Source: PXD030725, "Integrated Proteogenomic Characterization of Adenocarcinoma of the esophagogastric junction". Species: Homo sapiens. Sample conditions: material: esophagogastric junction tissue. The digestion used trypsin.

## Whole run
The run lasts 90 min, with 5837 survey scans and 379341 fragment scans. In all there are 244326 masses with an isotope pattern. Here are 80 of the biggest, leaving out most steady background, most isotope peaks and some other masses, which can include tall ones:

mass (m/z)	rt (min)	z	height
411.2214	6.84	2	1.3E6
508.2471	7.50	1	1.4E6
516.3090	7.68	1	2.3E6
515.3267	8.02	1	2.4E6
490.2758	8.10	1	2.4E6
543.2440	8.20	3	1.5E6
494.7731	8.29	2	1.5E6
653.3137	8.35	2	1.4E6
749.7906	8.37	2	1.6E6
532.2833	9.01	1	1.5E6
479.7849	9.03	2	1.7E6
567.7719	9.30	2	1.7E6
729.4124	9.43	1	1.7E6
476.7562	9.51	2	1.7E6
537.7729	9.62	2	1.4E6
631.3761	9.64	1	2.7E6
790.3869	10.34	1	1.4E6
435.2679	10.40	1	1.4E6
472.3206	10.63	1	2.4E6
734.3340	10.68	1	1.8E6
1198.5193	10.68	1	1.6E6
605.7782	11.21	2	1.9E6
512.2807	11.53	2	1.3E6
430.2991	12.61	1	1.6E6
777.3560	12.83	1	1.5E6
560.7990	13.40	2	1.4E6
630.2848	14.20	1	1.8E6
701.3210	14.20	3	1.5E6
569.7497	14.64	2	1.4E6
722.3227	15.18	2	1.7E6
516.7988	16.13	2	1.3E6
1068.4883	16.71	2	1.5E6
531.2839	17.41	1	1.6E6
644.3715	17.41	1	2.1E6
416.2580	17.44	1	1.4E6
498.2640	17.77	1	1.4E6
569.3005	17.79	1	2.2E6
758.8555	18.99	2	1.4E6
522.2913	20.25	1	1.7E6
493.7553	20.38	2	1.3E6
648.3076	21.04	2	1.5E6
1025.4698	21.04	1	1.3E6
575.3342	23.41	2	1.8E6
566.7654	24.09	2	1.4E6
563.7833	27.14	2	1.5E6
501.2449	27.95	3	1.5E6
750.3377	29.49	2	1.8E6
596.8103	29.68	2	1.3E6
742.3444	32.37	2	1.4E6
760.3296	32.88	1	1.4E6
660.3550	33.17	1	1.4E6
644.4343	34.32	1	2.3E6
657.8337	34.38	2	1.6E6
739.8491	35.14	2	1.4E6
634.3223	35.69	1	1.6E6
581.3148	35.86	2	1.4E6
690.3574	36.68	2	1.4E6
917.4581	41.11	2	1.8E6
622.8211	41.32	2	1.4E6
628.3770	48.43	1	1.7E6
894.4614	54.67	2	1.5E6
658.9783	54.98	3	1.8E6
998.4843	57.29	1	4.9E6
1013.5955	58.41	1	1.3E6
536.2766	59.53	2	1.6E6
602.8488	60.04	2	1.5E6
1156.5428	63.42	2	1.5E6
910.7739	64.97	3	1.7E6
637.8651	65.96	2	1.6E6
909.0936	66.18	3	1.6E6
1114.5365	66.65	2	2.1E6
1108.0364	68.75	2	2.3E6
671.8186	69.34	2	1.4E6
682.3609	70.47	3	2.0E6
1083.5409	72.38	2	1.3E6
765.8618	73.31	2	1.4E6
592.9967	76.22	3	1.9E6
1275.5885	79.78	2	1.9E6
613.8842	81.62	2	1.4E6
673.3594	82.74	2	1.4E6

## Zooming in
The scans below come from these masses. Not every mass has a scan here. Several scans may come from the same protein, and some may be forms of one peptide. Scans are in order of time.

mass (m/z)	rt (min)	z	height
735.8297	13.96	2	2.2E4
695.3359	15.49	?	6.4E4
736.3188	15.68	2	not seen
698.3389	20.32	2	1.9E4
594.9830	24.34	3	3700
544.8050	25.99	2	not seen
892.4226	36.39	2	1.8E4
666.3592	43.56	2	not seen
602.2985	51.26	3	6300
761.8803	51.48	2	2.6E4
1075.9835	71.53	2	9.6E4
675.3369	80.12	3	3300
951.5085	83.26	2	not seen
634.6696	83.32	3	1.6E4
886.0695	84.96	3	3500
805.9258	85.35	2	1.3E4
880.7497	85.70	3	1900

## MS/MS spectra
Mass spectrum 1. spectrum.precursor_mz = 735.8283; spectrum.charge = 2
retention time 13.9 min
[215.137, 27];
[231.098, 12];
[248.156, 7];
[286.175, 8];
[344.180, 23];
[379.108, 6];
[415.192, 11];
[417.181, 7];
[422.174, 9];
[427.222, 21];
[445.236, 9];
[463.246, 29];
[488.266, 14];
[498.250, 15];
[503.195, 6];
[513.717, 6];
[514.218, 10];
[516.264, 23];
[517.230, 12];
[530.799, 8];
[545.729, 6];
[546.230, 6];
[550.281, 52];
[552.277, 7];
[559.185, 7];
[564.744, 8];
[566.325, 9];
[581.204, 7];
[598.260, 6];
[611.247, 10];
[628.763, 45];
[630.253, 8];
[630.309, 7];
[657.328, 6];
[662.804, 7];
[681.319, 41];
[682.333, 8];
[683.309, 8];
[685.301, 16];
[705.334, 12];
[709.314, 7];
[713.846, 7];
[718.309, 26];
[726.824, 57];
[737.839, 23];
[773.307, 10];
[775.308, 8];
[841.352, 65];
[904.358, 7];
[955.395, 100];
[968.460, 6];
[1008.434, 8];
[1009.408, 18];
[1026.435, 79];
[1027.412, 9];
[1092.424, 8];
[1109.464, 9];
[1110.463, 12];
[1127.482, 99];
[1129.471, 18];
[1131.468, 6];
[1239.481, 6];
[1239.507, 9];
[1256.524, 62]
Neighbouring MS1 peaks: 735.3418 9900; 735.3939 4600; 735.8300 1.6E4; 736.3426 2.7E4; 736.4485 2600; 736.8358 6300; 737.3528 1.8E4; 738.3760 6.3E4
Fragment annotation:
ion	m/z
y8	955.395
y10	1127.482
y9	1026.435
y7	841.352
y11	1256.524
precursor-H2O^2+	726.824
y5	550.281
y11^2+	628.763
y6	681.319
y4	463.246
b2	215.137
b5	516.264
b3	344.180
b4-H2O	427.222
y9-NH3	1009.408
y12^2+	685.301
b5-H2O	498.250
a5	488.266
int. ET	231.098
y10-NH3	1110.463
b7-NH3	773.307
y11-NH3	1239.507
y10-H2O	1109.464
b4	445.236
y9-H2O	1008.434
b8-NH3	904.358
b6	630.309
y2	248.156
y9^2+	513.717
int. C[+57.0215]MS	379.108
First choice: TLETANC[+57.0215]MSSQTK
Estimated confidence: 99%

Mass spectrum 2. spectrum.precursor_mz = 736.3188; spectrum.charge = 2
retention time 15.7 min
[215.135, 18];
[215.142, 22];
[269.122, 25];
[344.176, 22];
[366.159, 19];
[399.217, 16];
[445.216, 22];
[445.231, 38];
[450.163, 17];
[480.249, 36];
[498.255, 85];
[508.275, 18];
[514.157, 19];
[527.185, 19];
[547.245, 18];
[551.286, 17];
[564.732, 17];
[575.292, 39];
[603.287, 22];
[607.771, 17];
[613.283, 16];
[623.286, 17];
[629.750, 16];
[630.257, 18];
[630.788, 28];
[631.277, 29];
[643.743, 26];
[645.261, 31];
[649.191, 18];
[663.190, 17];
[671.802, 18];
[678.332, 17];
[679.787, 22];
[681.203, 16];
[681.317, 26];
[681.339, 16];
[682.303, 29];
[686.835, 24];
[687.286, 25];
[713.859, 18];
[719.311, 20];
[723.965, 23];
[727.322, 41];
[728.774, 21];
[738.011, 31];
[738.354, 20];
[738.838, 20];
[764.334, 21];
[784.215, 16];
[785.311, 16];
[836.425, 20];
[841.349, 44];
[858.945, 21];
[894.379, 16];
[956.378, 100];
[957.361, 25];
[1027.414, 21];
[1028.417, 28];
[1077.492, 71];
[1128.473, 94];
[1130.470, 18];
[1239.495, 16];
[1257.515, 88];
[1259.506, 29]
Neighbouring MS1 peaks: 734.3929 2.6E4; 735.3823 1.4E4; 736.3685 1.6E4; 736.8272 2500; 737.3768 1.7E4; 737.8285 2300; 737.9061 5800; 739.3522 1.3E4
Against scan 1, the neutral mass is about 0.98 Da heavier. The peaks in common include that scan's b2, b3, b4, y6 and y7. Shifted by that mass: scan 1's y8 to 956.378, y9 to 1027.414, y10 to 1128.473, y11 to 1257.515.
Fragment annotation:
ion	m/z
y8	956.378
y10	1128.473
y11	1257.515
b5-H2O	498.255
y7	841.349
precursor-H2O^2+	727.322
b4	445.231
y6	681.317
b3	344.176
b2	215.142
y9	1027.414
y10^2+	564.732
b6-H2O	613.283
y11-H2O	1239.495
First choice: TLETAN[+0.9840]C[+57.0215]MSSQTK
Estimated confidence: 99%

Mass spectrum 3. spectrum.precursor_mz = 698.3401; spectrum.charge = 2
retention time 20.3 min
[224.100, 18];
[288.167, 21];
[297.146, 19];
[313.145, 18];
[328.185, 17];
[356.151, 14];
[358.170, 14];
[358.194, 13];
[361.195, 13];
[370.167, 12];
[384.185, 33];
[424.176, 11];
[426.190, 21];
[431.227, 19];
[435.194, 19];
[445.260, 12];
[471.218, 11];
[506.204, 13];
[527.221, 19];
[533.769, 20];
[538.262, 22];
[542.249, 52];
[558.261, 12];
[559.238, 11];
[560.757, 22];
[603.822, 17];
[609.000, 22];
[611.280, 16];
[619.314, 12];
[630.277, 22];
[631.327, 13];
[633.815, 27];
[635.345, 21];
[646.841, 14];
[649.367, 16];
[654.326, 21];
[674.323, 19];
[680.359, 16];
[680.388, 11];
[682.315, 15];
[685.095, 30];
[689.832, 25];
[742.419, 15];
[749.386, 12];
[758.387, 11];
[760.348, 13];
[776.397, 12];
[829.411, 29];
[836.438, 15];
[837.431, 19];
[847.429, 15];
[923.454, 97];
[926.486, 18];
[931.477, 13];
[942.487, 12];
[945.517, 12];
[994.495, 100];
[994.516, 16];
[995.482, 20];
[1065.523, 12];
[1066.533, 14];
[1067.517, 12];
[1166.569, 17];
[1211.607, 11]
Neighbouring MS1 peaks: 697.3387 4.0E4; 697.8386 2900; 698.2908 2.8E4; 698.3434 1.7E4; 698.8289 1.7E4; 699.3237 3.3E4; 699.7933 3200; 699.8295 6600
Fragment annotation:
ion	m/z
y10	994.495
y9	923.454
b7-H2O	542.249
b5-H2O	384.185
precursor-NH3^2+	689.832
y14-NH3^2+	654.326
b4-H2O	313.145
y12	1166.569
y8	836.438
int. SAAQ	358.170
y11 M+1	1066.533
y7	749.386
y11	1065.523
First choice: AASTAASSAAQNAFK
Estimated confidence: 90%

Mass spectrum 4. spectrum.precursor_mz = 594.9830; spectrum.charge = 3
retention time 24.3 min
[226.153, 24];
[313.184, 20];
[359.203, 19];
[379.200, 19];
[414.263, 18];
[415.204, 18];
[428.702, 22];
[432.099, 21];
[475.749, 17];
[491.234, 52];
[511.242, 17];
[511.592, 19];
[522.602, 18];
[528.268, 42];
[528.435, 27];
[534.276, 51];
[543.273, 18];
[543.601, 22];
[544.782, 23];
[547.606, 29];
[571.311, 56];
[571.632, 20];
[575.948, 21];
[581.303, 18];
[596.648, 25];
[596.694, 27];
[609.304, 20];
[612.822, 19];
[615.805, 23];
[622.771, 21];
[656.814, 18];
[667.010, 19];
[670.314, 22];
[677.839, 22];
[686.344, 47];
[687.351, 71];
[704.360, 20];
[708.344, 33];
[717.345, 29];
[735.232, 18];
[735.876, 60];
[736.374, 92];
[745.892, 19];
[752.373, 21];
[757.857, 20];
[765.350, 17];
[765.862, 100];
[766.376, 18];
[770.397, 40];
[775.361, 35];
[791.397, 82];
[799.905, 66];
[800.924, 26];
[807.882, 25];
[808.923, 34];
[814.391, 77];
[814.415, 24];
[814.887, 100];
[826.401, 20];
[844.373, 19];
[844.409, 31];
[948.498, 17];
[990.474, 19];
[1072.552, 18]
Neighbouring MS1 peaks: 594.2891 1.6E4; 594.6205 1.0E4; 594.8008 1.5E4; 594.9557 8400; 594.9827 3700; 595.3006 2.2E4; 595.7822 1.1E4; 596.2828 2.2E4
Fragment annotation:
ion	m/z
y12^2+ M+1	736.374
y13-NH3^2+	791.397
y13^2+	799.905
y12^2+	735.876
y11^2+	686.344
b13^2+	770.397
y2-H2O	226.153
y11-NH3^2+	677.839
b3	313.184
b12-H2O^2+	704.360
First choice: ALQVFHQIHDHVNPK
Estimated confidence: 90%

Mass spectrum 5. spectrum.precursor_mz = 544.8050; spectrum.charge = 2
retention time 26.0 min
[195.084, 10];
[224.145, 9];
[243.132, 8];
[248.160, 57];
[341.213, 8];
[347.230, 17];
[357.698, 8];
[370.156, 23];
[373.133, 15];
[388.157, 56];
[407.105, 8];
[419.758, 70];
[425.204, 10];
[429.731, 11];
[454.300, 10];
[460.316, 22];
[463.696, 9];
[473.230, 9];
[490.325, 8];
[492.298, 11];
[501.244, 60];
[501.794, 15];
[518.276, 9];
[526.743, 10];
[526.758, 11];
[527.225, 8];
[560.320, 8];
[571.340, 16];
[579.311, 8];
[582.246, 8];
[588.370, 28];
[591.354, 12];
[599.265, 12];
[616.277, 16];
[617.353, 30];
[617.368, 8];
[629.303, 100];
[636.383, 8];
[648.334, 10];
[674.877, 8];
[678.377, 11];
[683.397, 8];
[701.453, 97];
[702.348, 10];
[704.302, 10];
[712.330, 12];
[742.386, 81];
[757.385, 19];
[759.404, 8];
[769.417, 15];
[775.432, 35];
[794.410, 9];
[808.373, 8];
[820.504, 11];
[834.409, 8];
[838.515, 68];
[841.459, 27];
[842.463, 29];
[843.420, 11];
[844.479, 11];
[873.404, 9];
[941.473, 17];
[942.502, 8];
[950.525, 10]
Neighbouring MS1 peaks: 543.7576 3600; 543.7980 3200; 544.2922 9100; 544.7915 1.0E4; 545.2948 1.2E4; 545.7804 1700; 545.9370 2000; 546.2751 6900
Fragment annotation:
ion	m/z
b5	629.303
y6	701.453
b6	742.386
y7^2+	419.758
y7	838.515
b4	501.244
y2	248.160
b3	388.157
b7 M+1	842.463
y5	588.370
b7	841.459
y4	460.316
y3	347.230
y5-NH3	571.340
y7-H2O	820.504
int. LQIV	454.300
b8	942.502
First choice: SYHLQIVTK
Estimated confidence: 99%

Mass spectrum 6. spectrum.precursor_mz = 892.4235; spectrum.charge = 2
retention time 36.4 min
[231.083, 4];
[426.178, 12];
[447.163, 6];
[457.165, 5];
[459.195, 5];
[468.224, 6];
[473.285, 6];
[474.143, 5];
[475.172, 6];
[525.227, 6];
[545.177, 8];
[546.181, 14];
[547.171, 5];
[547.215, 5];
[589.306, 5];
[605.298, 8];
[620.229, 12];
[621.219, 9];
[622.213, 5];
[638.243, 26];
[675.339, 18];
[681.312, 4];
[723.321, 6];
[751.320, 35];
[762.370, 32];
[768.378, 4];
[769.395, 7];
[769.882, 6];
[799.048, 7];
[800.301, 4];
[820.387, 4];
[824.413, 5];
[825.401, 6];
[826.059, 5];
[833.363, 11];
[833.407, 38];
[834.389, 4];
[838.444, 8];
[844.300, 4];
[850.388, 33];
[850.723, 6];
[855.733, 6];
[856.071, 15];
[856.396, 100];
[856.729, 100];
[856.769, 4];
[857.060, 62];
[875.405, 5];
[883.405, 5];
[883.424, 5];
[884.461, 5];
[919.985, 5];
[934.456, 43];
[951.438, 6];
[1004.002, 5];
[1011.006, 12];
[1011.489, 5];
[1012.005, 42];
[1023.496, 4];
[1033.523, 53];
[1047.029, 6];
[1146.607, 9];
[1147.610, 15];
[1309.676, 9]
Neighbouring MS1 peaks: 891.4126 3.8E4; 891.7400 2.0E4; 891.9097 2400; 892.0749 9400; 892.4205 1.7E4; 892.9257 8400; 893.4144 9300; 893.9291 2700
Fragment annotation:
ion	m/z
y10	1033.523
y9	934.456
y8	833.407
b7	751.320
b8	850.388
y7	762.370
b6	638.243
y6	675.339
b6-H2O	620.229
b8-NH3	833.363
y11	1146.607
b6-NH3	621.219
y12	1309.676
y4	473.285
b5	475.172
b9	951.438
b5-H2O	457.165
precursor-H2O^2+	883.424
y15^2+	820.387
First choice: SGDSQYIVTASSDNLAR
Estimated confidence: 99%

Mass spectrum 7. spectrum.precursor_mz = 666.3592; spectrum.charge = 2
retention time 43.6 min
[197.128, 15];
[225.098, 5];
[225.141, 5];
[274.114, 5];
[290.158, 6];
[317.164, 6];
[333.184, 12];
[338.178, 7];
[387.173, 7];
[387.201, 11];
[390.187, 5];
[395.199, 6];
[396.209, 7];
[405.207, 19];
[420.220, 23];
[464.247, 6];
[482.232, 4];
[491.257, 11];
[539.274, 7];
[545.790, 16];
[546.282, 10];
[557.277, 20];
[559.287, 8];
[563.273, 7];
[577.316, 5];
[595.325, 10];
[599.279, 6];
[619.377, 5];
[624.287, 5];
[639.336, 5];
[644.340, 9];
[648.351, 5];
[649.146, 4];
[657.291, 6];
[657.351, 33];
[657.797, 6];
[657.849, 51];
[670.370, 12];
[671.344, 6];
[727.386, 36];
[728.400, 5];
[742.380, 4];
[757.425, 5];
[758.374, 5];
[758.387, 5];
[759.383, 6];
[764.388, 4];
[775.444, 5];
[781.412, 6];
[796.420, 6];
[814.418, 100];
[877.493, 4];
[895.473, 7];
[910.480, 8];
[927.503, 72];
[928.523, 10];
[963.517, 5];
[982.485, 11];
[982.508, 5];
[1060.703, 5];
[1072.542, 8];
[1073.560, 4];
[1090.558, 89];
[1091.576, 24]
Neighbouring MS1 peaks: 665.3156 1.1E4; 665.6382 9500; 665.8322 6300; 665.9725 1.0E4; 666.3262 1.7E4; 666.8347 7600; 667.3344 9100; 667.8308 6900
Fragment annotation:
ion	m/z
y7	814.418
y9	1090.558
y8	927.503
precursor-NH3^2+	657.849
y6	727.386
precursor-H2O^2+	657.351
y3	420.220
y4	557.277
b3	405.207
y9^2+	545.790
y5	670.370
b3-H2O	387.201
b9-H2O^2+	491.257
b6-H2O	644.340
y9-H2O	1072.542
y8-NH3	910.480
y4-H2O	539.274
b8-NH3	895.473
y7-H2O	796.420
y8^2+	464.247
int. HS	225.098
b9-NH3	982.508
b7	775.444
b7-H2O	757.425
y9-NH3	1073.560
First choice: QIYLSGLHSWK
Estimated confidence: 99%

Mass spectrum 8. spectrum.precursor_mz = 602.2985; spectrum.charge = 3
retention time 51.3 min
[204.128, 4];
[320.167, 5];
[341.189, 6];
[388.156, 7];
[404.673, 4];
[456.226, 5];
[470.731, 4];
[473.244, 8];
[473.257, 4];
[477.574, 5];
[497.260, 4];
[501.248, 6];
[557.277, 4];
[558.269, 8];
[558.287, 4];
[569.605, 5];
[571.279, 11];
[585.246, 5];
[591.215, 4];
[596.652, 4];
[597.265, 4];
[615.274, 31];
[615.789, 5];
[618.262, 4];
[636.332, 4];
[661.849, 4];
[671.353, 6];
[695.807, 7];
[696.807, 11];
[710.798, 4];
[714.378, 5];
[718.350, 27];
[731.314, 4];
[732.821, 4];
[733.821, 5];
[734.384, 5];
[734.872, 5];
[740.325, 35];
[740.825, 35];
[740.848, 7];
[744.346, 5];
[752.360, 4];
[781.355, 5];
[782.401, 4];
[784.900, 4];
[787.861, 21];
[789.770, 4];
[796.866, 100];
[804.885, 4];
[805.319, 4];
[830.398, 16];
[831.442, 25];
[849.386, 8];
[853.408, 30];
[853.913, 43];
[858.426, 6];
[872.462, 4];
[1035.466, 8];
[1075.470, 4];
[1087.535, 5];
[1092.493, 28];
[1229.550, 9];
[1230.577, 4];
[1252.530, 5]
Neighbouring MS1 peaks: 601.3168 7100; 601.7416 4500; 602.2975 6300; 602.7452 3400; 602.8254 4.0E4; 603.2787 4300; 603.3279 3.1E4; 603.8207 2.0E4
Fragment annotation:
ion	m/z
y13^2+	796.866
y14^2+ M+1	853.913
y12^2+ M+1	740.825
y12^2+	740.325
y10^2+	615.274
y14^2+	853.408
y9	1092.493
y6	718.350
y13-H2O^2+	787.861
y5	571.279
y11^2+	696.807
y10	1229.550
y7	849.386
y8	1035.466
y3	341.189
b9	1087.535
y12-H2O^2+	731.314
y9-NH3	1075.470
First choice: VLLSYHGWMFTEHGK
Estimated confidence: 99%

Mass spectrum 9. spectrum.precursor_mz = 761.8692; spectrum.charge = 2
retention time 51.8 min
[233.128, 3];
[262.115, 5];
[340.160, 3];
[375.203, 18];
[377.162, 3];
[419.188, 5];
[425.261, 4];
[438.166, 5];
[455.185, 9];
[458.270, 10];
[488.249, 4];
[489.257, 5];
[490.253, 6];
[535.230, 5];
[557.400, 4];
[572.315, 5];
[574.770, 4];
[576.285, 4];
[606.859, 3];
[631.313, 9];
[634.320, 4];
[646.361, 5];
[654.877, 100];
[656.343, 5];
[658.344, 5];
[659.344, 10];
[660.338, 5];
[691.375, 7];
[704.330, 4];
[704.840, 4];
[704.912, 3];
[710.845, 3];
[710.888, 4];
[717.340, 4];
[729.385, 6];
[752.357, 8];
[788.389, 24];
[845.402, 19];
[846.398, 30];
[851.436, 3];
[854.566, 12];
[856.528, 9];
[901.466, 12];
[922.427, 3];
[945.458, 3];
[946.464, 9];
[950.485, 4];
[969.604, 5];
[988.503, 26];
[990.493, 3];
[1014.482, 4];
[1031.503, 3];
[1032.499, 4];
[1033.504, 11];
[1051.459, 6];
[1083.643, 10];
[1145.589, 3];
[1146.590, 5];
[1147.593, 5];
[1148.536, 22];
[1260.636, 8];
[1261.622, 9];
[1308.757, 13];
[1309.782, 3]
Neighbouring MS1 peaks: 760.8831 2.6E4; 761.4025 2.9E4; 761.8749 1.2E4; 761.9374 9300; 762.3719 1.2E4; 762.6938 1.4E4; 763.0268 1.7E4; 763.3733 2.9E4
Fragment annotation:
ion	m/z
y9	988.503
y7	788.389
y10	1148.536
b3	375.203
y8	901.466
y4	458.270
y6	659.344
y11^2+	631.313
y11	1261.622
b2	262.115
y5	572.315
b4	535.230
y12^2+	704.840
y10^2+	574.770
b6-H2O	717.340
First choice: NFLC[+57.0215]SLESNPSVR
Estimated confidence: 99%

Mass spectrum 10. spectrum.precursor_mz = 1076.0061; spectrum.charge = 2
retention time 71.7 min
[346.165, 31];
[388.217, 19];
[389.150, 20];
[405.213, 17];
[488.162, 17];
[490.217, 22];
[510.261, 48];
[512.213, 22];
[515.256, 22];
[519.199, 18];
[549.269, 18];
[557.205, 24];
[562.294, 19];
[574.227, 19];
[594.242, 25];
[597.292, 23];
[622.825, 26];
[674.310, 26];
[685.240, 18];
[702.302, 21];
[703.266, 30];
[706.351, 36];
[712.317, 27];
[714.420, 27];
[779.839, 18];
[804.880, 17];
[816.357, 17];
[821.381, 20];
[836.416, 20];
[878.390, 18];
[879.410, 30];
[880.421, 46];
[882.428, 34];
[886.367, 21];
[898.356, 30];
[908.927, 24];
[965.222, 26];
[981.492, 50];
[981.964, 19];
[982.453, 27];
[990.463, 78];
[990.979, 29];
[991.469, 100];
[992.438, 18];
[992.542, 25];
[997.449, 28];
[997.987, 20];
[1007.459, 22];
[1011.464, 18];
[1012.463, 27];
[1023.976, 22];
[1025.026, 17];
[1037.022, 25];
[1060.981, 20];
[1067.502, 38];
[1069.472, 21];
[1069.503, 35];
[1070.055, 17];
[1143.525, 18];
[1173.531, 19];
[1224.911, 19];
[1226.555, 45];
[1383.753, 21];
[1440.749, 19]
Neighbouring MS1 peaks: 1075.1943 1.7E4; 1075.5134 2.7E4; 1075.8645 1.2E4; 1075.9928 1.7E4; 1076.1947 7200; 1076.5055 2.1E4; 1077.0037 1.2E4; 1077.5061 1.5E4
Fragment annotation:
ion	m/z
y17^2+	990.463
b10	981.492
b5	510.261
precursor-NH3^2+	1067.502
b9	882.428
b7	712.317
y5	674.310
b6	597.292
y8	1007.459
y6	821.381
y17-NH3^2+	981.964
y7	878.390
First choice: GNPQLSDGLVYEGFWEDPK
Estimated confidence: 99%

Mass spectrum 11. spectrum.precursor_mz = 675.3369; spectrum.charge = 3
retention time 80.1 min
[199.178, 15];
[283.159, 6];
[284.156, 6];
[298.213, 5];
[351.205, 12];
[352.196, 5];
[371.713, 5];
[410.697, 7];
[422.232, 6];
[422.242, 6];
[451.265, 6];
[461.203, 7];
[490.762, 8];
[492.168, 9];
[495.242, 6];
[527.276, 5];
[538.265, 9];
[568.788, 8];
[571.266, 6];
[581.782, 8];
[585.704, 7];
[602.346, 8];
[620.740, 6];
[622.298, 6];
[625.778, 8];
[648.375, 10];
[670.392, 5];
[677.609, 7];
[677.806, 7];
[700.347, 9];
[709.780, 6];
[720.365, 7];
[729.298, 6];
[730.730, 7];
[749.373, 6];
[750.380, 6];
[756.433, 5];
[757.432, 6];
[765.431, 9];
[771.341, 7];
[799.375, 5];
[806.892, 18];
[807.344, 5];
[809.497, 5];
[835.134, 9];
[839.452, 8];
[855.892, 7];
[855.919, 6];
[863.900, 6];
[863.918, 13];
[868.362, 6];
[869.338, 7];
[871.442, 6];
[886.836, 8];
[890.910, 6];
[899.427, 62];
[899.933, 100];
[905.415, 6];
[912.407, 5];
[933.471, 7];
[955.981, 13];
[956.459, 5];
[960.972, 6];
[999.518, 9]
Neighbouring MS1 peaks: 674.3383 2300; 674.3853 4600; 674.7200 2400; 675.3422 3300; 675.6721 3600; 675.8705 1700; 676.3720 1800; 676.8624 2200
Fragment annotation:
ion	m/z
y16^2+ M+1	899.933
y16^2+	899.427
y14^2+	806.892
a2	199.178
y15^2+	863.918
y17^2+	955.981
y3	351.205
y7	765.431
y9	999.518
y10^2+	568.788
y16-NH3^2+	890.910
y13^2+	749.373
y4	422.242
b3	298.213
b5	527.276
First choice: LLANDVDFHSFPFVAFGK
Estimated confidence: 99%

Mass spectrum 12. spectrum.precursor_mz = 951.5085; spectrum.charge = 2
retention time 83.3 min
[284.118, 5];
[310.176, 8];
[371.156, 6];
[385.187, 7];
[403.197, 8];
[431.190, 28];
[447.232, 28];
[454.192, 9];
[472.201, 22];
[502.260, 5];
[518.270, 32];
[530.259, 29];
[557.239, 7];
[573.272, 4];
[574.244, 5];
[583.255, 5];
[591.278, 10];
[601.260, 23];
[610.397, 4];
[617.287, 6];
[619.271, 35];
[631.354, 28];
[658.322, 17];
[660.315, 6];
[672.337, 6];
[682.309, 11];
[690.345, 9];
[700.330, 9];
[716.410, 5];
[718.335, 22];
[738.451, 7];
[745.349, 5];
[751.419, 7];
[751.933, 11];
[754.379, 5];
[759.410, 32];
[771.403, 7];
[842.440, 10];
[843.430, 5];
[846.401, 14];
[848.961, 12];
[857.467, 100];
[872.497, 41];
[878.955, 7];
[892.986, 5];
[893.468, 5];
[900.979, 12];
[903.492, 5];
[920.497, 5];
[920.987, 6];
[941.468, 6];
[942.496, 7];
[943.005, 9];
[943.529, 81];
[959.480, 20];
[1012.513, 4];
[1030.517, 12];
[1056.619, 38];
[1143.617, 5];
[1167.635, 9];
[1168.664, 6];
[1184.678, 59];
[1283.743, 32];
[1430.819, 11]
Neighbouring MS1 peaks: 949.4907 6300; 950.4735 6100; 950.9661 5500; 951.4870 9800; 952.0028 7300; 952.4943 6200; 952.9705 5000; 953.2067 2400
Fragment annotation:
ion	m/z
y15^2+	857.467
y8	943.529
y10	1184.678
y7	872.497
y9	1056.619
b6	619.271
y11	1283.743
y4	518.270
y6	759.410
int. PDAFV	530.259
y5	631.354
y3	447.232
int. PDAF	431.190
b6-H2O	601.260
b5	472.201
b7	718.335
b9	959.480
int. PDAFVQ	658.322
b8	846.401
y16^2+	900.979
y15-NH3^2+	848.961
b10	1030.517
y12	1430.819
a6	591.278
precursor-NH3^2+	943.005
b5-H2O	454.192
y10-NH3	1167.635
a7	690.345
b7-H2O	700.330
y2	310.176
y13^2+	751.419
precursor-H2O^2+	942.496
b9-H2O	941.468
int. SPDA	371.156
b10-H2O	1012.513
First choice: TSPDAFVQLALQLAHYK
Estimated confidence: 99%

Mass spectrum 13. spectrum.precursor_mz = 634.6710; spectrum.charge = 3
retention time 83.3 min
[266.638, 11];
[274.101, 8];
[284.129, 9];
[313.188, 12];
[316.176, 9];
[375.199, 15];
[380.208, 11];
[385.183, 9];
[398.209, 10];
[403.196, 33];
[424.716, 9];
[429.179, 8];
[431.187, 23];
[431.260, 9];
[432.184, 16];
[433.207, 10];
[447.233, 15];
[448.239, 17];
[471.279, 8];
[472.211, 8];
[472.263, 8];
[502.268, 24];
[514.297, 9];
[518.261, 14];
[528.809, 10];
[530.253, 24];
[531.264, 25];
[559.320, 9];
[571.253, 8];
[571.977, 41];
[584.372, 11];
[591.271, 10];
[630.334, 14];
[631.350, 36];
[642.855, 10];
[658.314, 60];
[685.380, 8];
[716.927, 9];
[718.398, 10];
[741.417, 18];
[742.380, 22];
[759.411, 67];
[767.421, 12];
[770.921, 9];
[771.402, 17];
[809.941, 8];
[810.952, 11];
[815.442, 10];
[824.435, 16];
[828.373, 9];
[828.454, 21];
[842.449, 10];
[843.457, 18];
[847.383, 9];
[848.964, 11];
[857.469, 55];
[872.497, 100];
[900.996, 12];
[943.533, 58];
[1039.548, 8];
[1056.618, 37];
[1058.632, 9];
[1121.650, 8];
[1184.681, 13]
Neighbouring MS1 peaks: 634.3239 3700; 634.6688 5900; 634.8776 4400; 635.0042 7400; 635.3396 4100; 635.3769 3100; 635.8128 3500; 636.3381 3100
Same neutral mass as scan 12, at another charge and at about the same time. Shared peaks include scan 12's y5, y6, y7, y8, y9, y10, y15^2+ and y16^2+.
Fragment annotation:
ion	m/z
y7	872.497
y6	759.411
int. PDAFVQ	658.314
y8	943.533
y15^2+	857.469
y15^3+	571.977
y9	1056.618
y5	631.350
y6-NH3	742.380
int. FVQ	375.199
y3	447.233
y10	1184.681
int. QLA	313.188
y16^2+	900.996
y6^2+	380.208
y15-NH3^2+	848.964
int. DAFV	433.207
y9^2+	528.809
b8-H2O	828.373
y5^2+	316.176
b5	472.211
y8^2+	472.263
First choice: TSPDAFVQLALQLAHYK
Estimated confidence: 99%

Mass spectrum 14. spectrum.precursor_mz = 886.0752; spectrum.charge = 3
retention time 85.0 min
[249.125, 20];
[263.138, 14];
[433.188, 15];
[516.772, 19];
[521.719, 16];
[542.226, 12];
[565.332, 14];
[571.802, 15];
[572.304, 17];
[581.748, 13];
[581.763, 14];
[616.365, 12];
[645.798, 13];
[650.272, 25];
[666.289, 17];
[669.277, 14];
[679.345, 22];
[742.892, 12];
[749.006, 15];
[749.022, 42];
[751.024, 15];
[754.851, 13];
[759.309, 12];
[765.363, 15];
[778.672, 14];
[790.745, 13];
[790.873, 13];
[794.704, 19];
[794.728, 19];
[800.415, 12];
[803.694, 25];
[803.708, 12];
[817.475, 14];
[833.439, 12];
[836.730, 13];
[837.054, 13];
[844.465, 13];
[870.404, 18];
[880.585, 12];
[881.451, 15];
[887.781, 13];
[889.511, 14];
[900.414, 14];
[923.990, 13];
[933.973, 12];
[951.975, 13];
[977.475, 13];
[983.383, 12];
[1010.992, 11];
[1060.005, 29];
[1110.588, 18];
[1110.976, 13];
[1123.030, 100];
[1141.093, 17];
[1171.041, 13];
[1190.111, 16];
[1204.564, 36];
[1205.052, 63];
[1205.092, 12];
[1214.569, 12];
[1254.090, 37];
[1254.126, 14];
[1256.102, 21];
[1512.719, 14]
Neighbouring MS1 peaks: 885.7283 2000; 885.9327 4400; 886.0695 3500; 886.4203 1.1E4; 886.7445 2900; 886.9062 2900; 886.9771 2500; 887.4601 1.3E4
Fragment annotation:
ion	m/z
b20^2+	1123.030
b22^2+	1254.090
b21^2+	1204.564
b12^2+	650.272
y11^2+	679.345
y2	249.125
b9^2+	521.719
b17-NH3^2+	900.414
First choice: M[+15.9949]GLNAEHSWADAPIVAHLWEYVM
Estimated confidence: 25%
Alternatives: MGLNAEHSW[+15.9949]ADAPIVAHLWEYVM (10%); something unlisted (65%)

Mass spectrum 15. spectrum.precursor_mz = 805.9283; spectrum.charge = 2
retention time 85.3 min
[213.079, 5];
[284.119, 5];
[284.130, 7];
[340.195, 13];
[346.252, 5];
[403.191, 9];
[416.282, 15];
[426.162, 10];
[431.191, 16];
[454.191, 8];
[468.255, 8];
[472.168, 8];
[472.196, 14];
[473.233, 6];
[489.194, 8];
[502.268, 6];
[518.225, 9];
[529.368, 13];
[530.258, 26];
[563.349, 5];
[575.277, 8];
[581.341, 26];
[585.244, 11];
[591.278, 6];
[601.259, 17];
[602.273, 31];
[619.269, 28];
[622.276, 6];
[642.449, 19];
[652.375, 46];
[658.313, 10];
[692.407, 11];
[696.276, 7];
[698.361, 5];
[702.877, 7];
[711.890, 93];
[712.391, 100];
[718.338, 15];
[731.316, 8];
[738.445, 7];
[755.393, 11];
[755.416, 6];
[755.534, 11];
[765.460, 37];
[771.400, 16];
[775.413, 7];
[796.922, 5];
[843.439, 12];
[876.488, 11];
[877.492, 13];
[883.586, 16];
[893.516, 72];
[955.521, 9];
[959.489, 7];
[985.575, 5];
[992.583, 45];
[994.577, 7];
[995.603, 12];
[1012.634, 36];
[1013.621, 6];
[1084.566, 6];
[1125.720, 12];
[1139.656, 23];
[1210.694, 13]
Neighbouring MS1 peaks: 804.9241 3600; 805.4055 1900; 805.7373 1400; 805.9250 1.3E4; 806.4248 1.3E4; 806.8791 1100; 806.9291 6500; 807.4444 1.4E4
Relative to scan 13, this peptide measures about 291.15 Da lighter. Moved by the same mass: that scan's y5 to 340.195 (y3 here), y6 to 468.255 (y4 here), y7 to 581.341 (y5 here), y8 to 652.375 (y6 here), y9 to 765.460 (y7 here).
Fragment annotation:
ion	m/z
y13^2+ M+1	712.391
y13^2+	711.890
y8	893.516
y6	652.375
y9	992.583
y7	765.460
b6	619.269
y5	581.341
int. PDAFV	530.258
y10	1139.656
b6-H2O	601.259
int. PDAF	431.191
b7	718.338
b5	472.196
y11	1210.694
y8-NH3 M+1	877.492
y3	340.195
y8-NH3	876.488
int. PDAFVQ	658.313
b5-H2O	454.191
y4	468.255
y13-H2O^2+	702.877
b9	959.489
y14^2+	755.416
a6	591.278
precursor-H2O^2+	796.922
First choice: TSPDAFVQLALQLAH
Estimated confidence: 98%

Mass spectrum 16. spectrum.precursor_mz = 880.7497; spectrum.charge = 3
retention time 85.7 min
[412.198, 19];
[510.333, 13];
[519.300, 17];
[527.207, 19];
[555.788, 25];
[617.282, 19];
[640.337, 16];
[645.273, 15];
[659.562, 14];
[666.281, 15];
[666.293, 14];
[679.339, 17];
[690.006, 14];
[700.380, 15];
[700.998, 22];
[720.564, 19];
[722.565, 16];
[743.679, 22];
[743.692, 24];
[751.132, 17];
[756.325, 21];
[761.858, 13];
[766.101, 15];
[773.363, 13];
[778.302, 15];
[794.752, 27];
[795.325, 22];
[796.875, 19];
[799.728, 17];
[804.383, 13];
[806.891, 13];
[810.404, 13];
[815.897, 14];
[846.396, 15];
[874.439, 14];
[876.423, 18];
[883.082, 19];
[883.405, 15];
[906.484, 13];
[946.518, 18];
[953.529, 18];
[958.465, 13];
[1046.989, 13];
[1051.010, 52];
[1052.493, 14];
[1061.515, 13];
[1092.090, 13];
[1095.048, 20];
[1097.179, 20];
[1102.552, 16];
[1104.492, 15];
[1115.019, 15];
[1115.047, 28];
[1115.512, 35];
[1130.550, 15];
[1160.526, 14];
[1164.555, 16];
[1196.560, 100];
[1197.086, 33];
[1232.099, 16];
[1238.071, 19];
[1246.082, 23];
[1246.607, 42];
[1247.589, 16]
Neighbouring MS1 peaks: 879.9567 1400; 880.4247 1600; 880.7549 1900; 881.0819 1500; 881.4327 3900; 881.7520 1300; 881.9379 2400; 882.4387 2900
Fragment annotation: none
First choice: not identified

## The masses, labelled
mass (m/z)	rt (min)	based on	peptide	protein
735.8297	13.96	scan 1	TLETANC[+57.0215]MSSQTK	CPT1A
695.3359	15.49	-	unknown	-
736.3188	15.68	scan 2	TLETAN[+0.9840]C[+57.0215]MSSQTK	CPT1A
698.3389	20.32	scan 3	AASTAASSAAQNAFK	SCAMP1
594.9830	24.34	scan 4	ALQVFHQIHDHVNPK	IDO1
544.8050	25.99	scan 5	SYHLQIVTK	IDO1
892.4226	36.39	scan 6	SGDSQYIVTASSDNLAR	MLST8
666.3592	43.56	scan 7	QIYLSGLHSWK	CPT1A
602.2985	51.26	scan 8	VLLSYHGWMFTEHGK	CPT1A
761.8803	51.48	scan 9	NFLC[+57.0215]SLESNPSVR	IDO1
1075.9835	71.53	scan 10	GNPQLSDGLVYEGFWEDPK	IDO1
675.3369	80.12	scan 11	LLANDVDFHSFPFVAFGK	CPT1A
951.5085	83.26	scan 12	TSPDAFVQLALQLAHYK	CPT1A
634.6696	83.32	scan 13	TSPDAFVQLALQLAHYK	CPT1A
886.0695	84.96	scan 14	M[+15.9949]GLNAEHSWADAPIVAHLWEYVM (only a guess)	CPT1A, if the peptide is right
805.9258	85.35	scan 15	TSPDAFVQLALQLAH	CPT1A (or a close relative)
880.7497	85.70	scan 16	unknown	-

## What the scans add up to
- Scans 1, 2, 7, 8, 11, 12, 13 and 15: 6 peptides of Carnitine O-palmitoyltransferase 1, liver isoform (CPT1A, P50416). These scans cover residues 30-40, 90-102, 128-142, 539-556 and 564-580 of its 773 residues. 1 of the peptides could also come from a close relative. Scan 14 may belong here too.
- Scans 4, 5, 9 and 10: 4 peptides of Indoleamine 2,3-dioxygenase 1 (IDO1, P14902). These scans cover residues 210-224, 239-257, 305-317 and 344-352 of its 403 residues.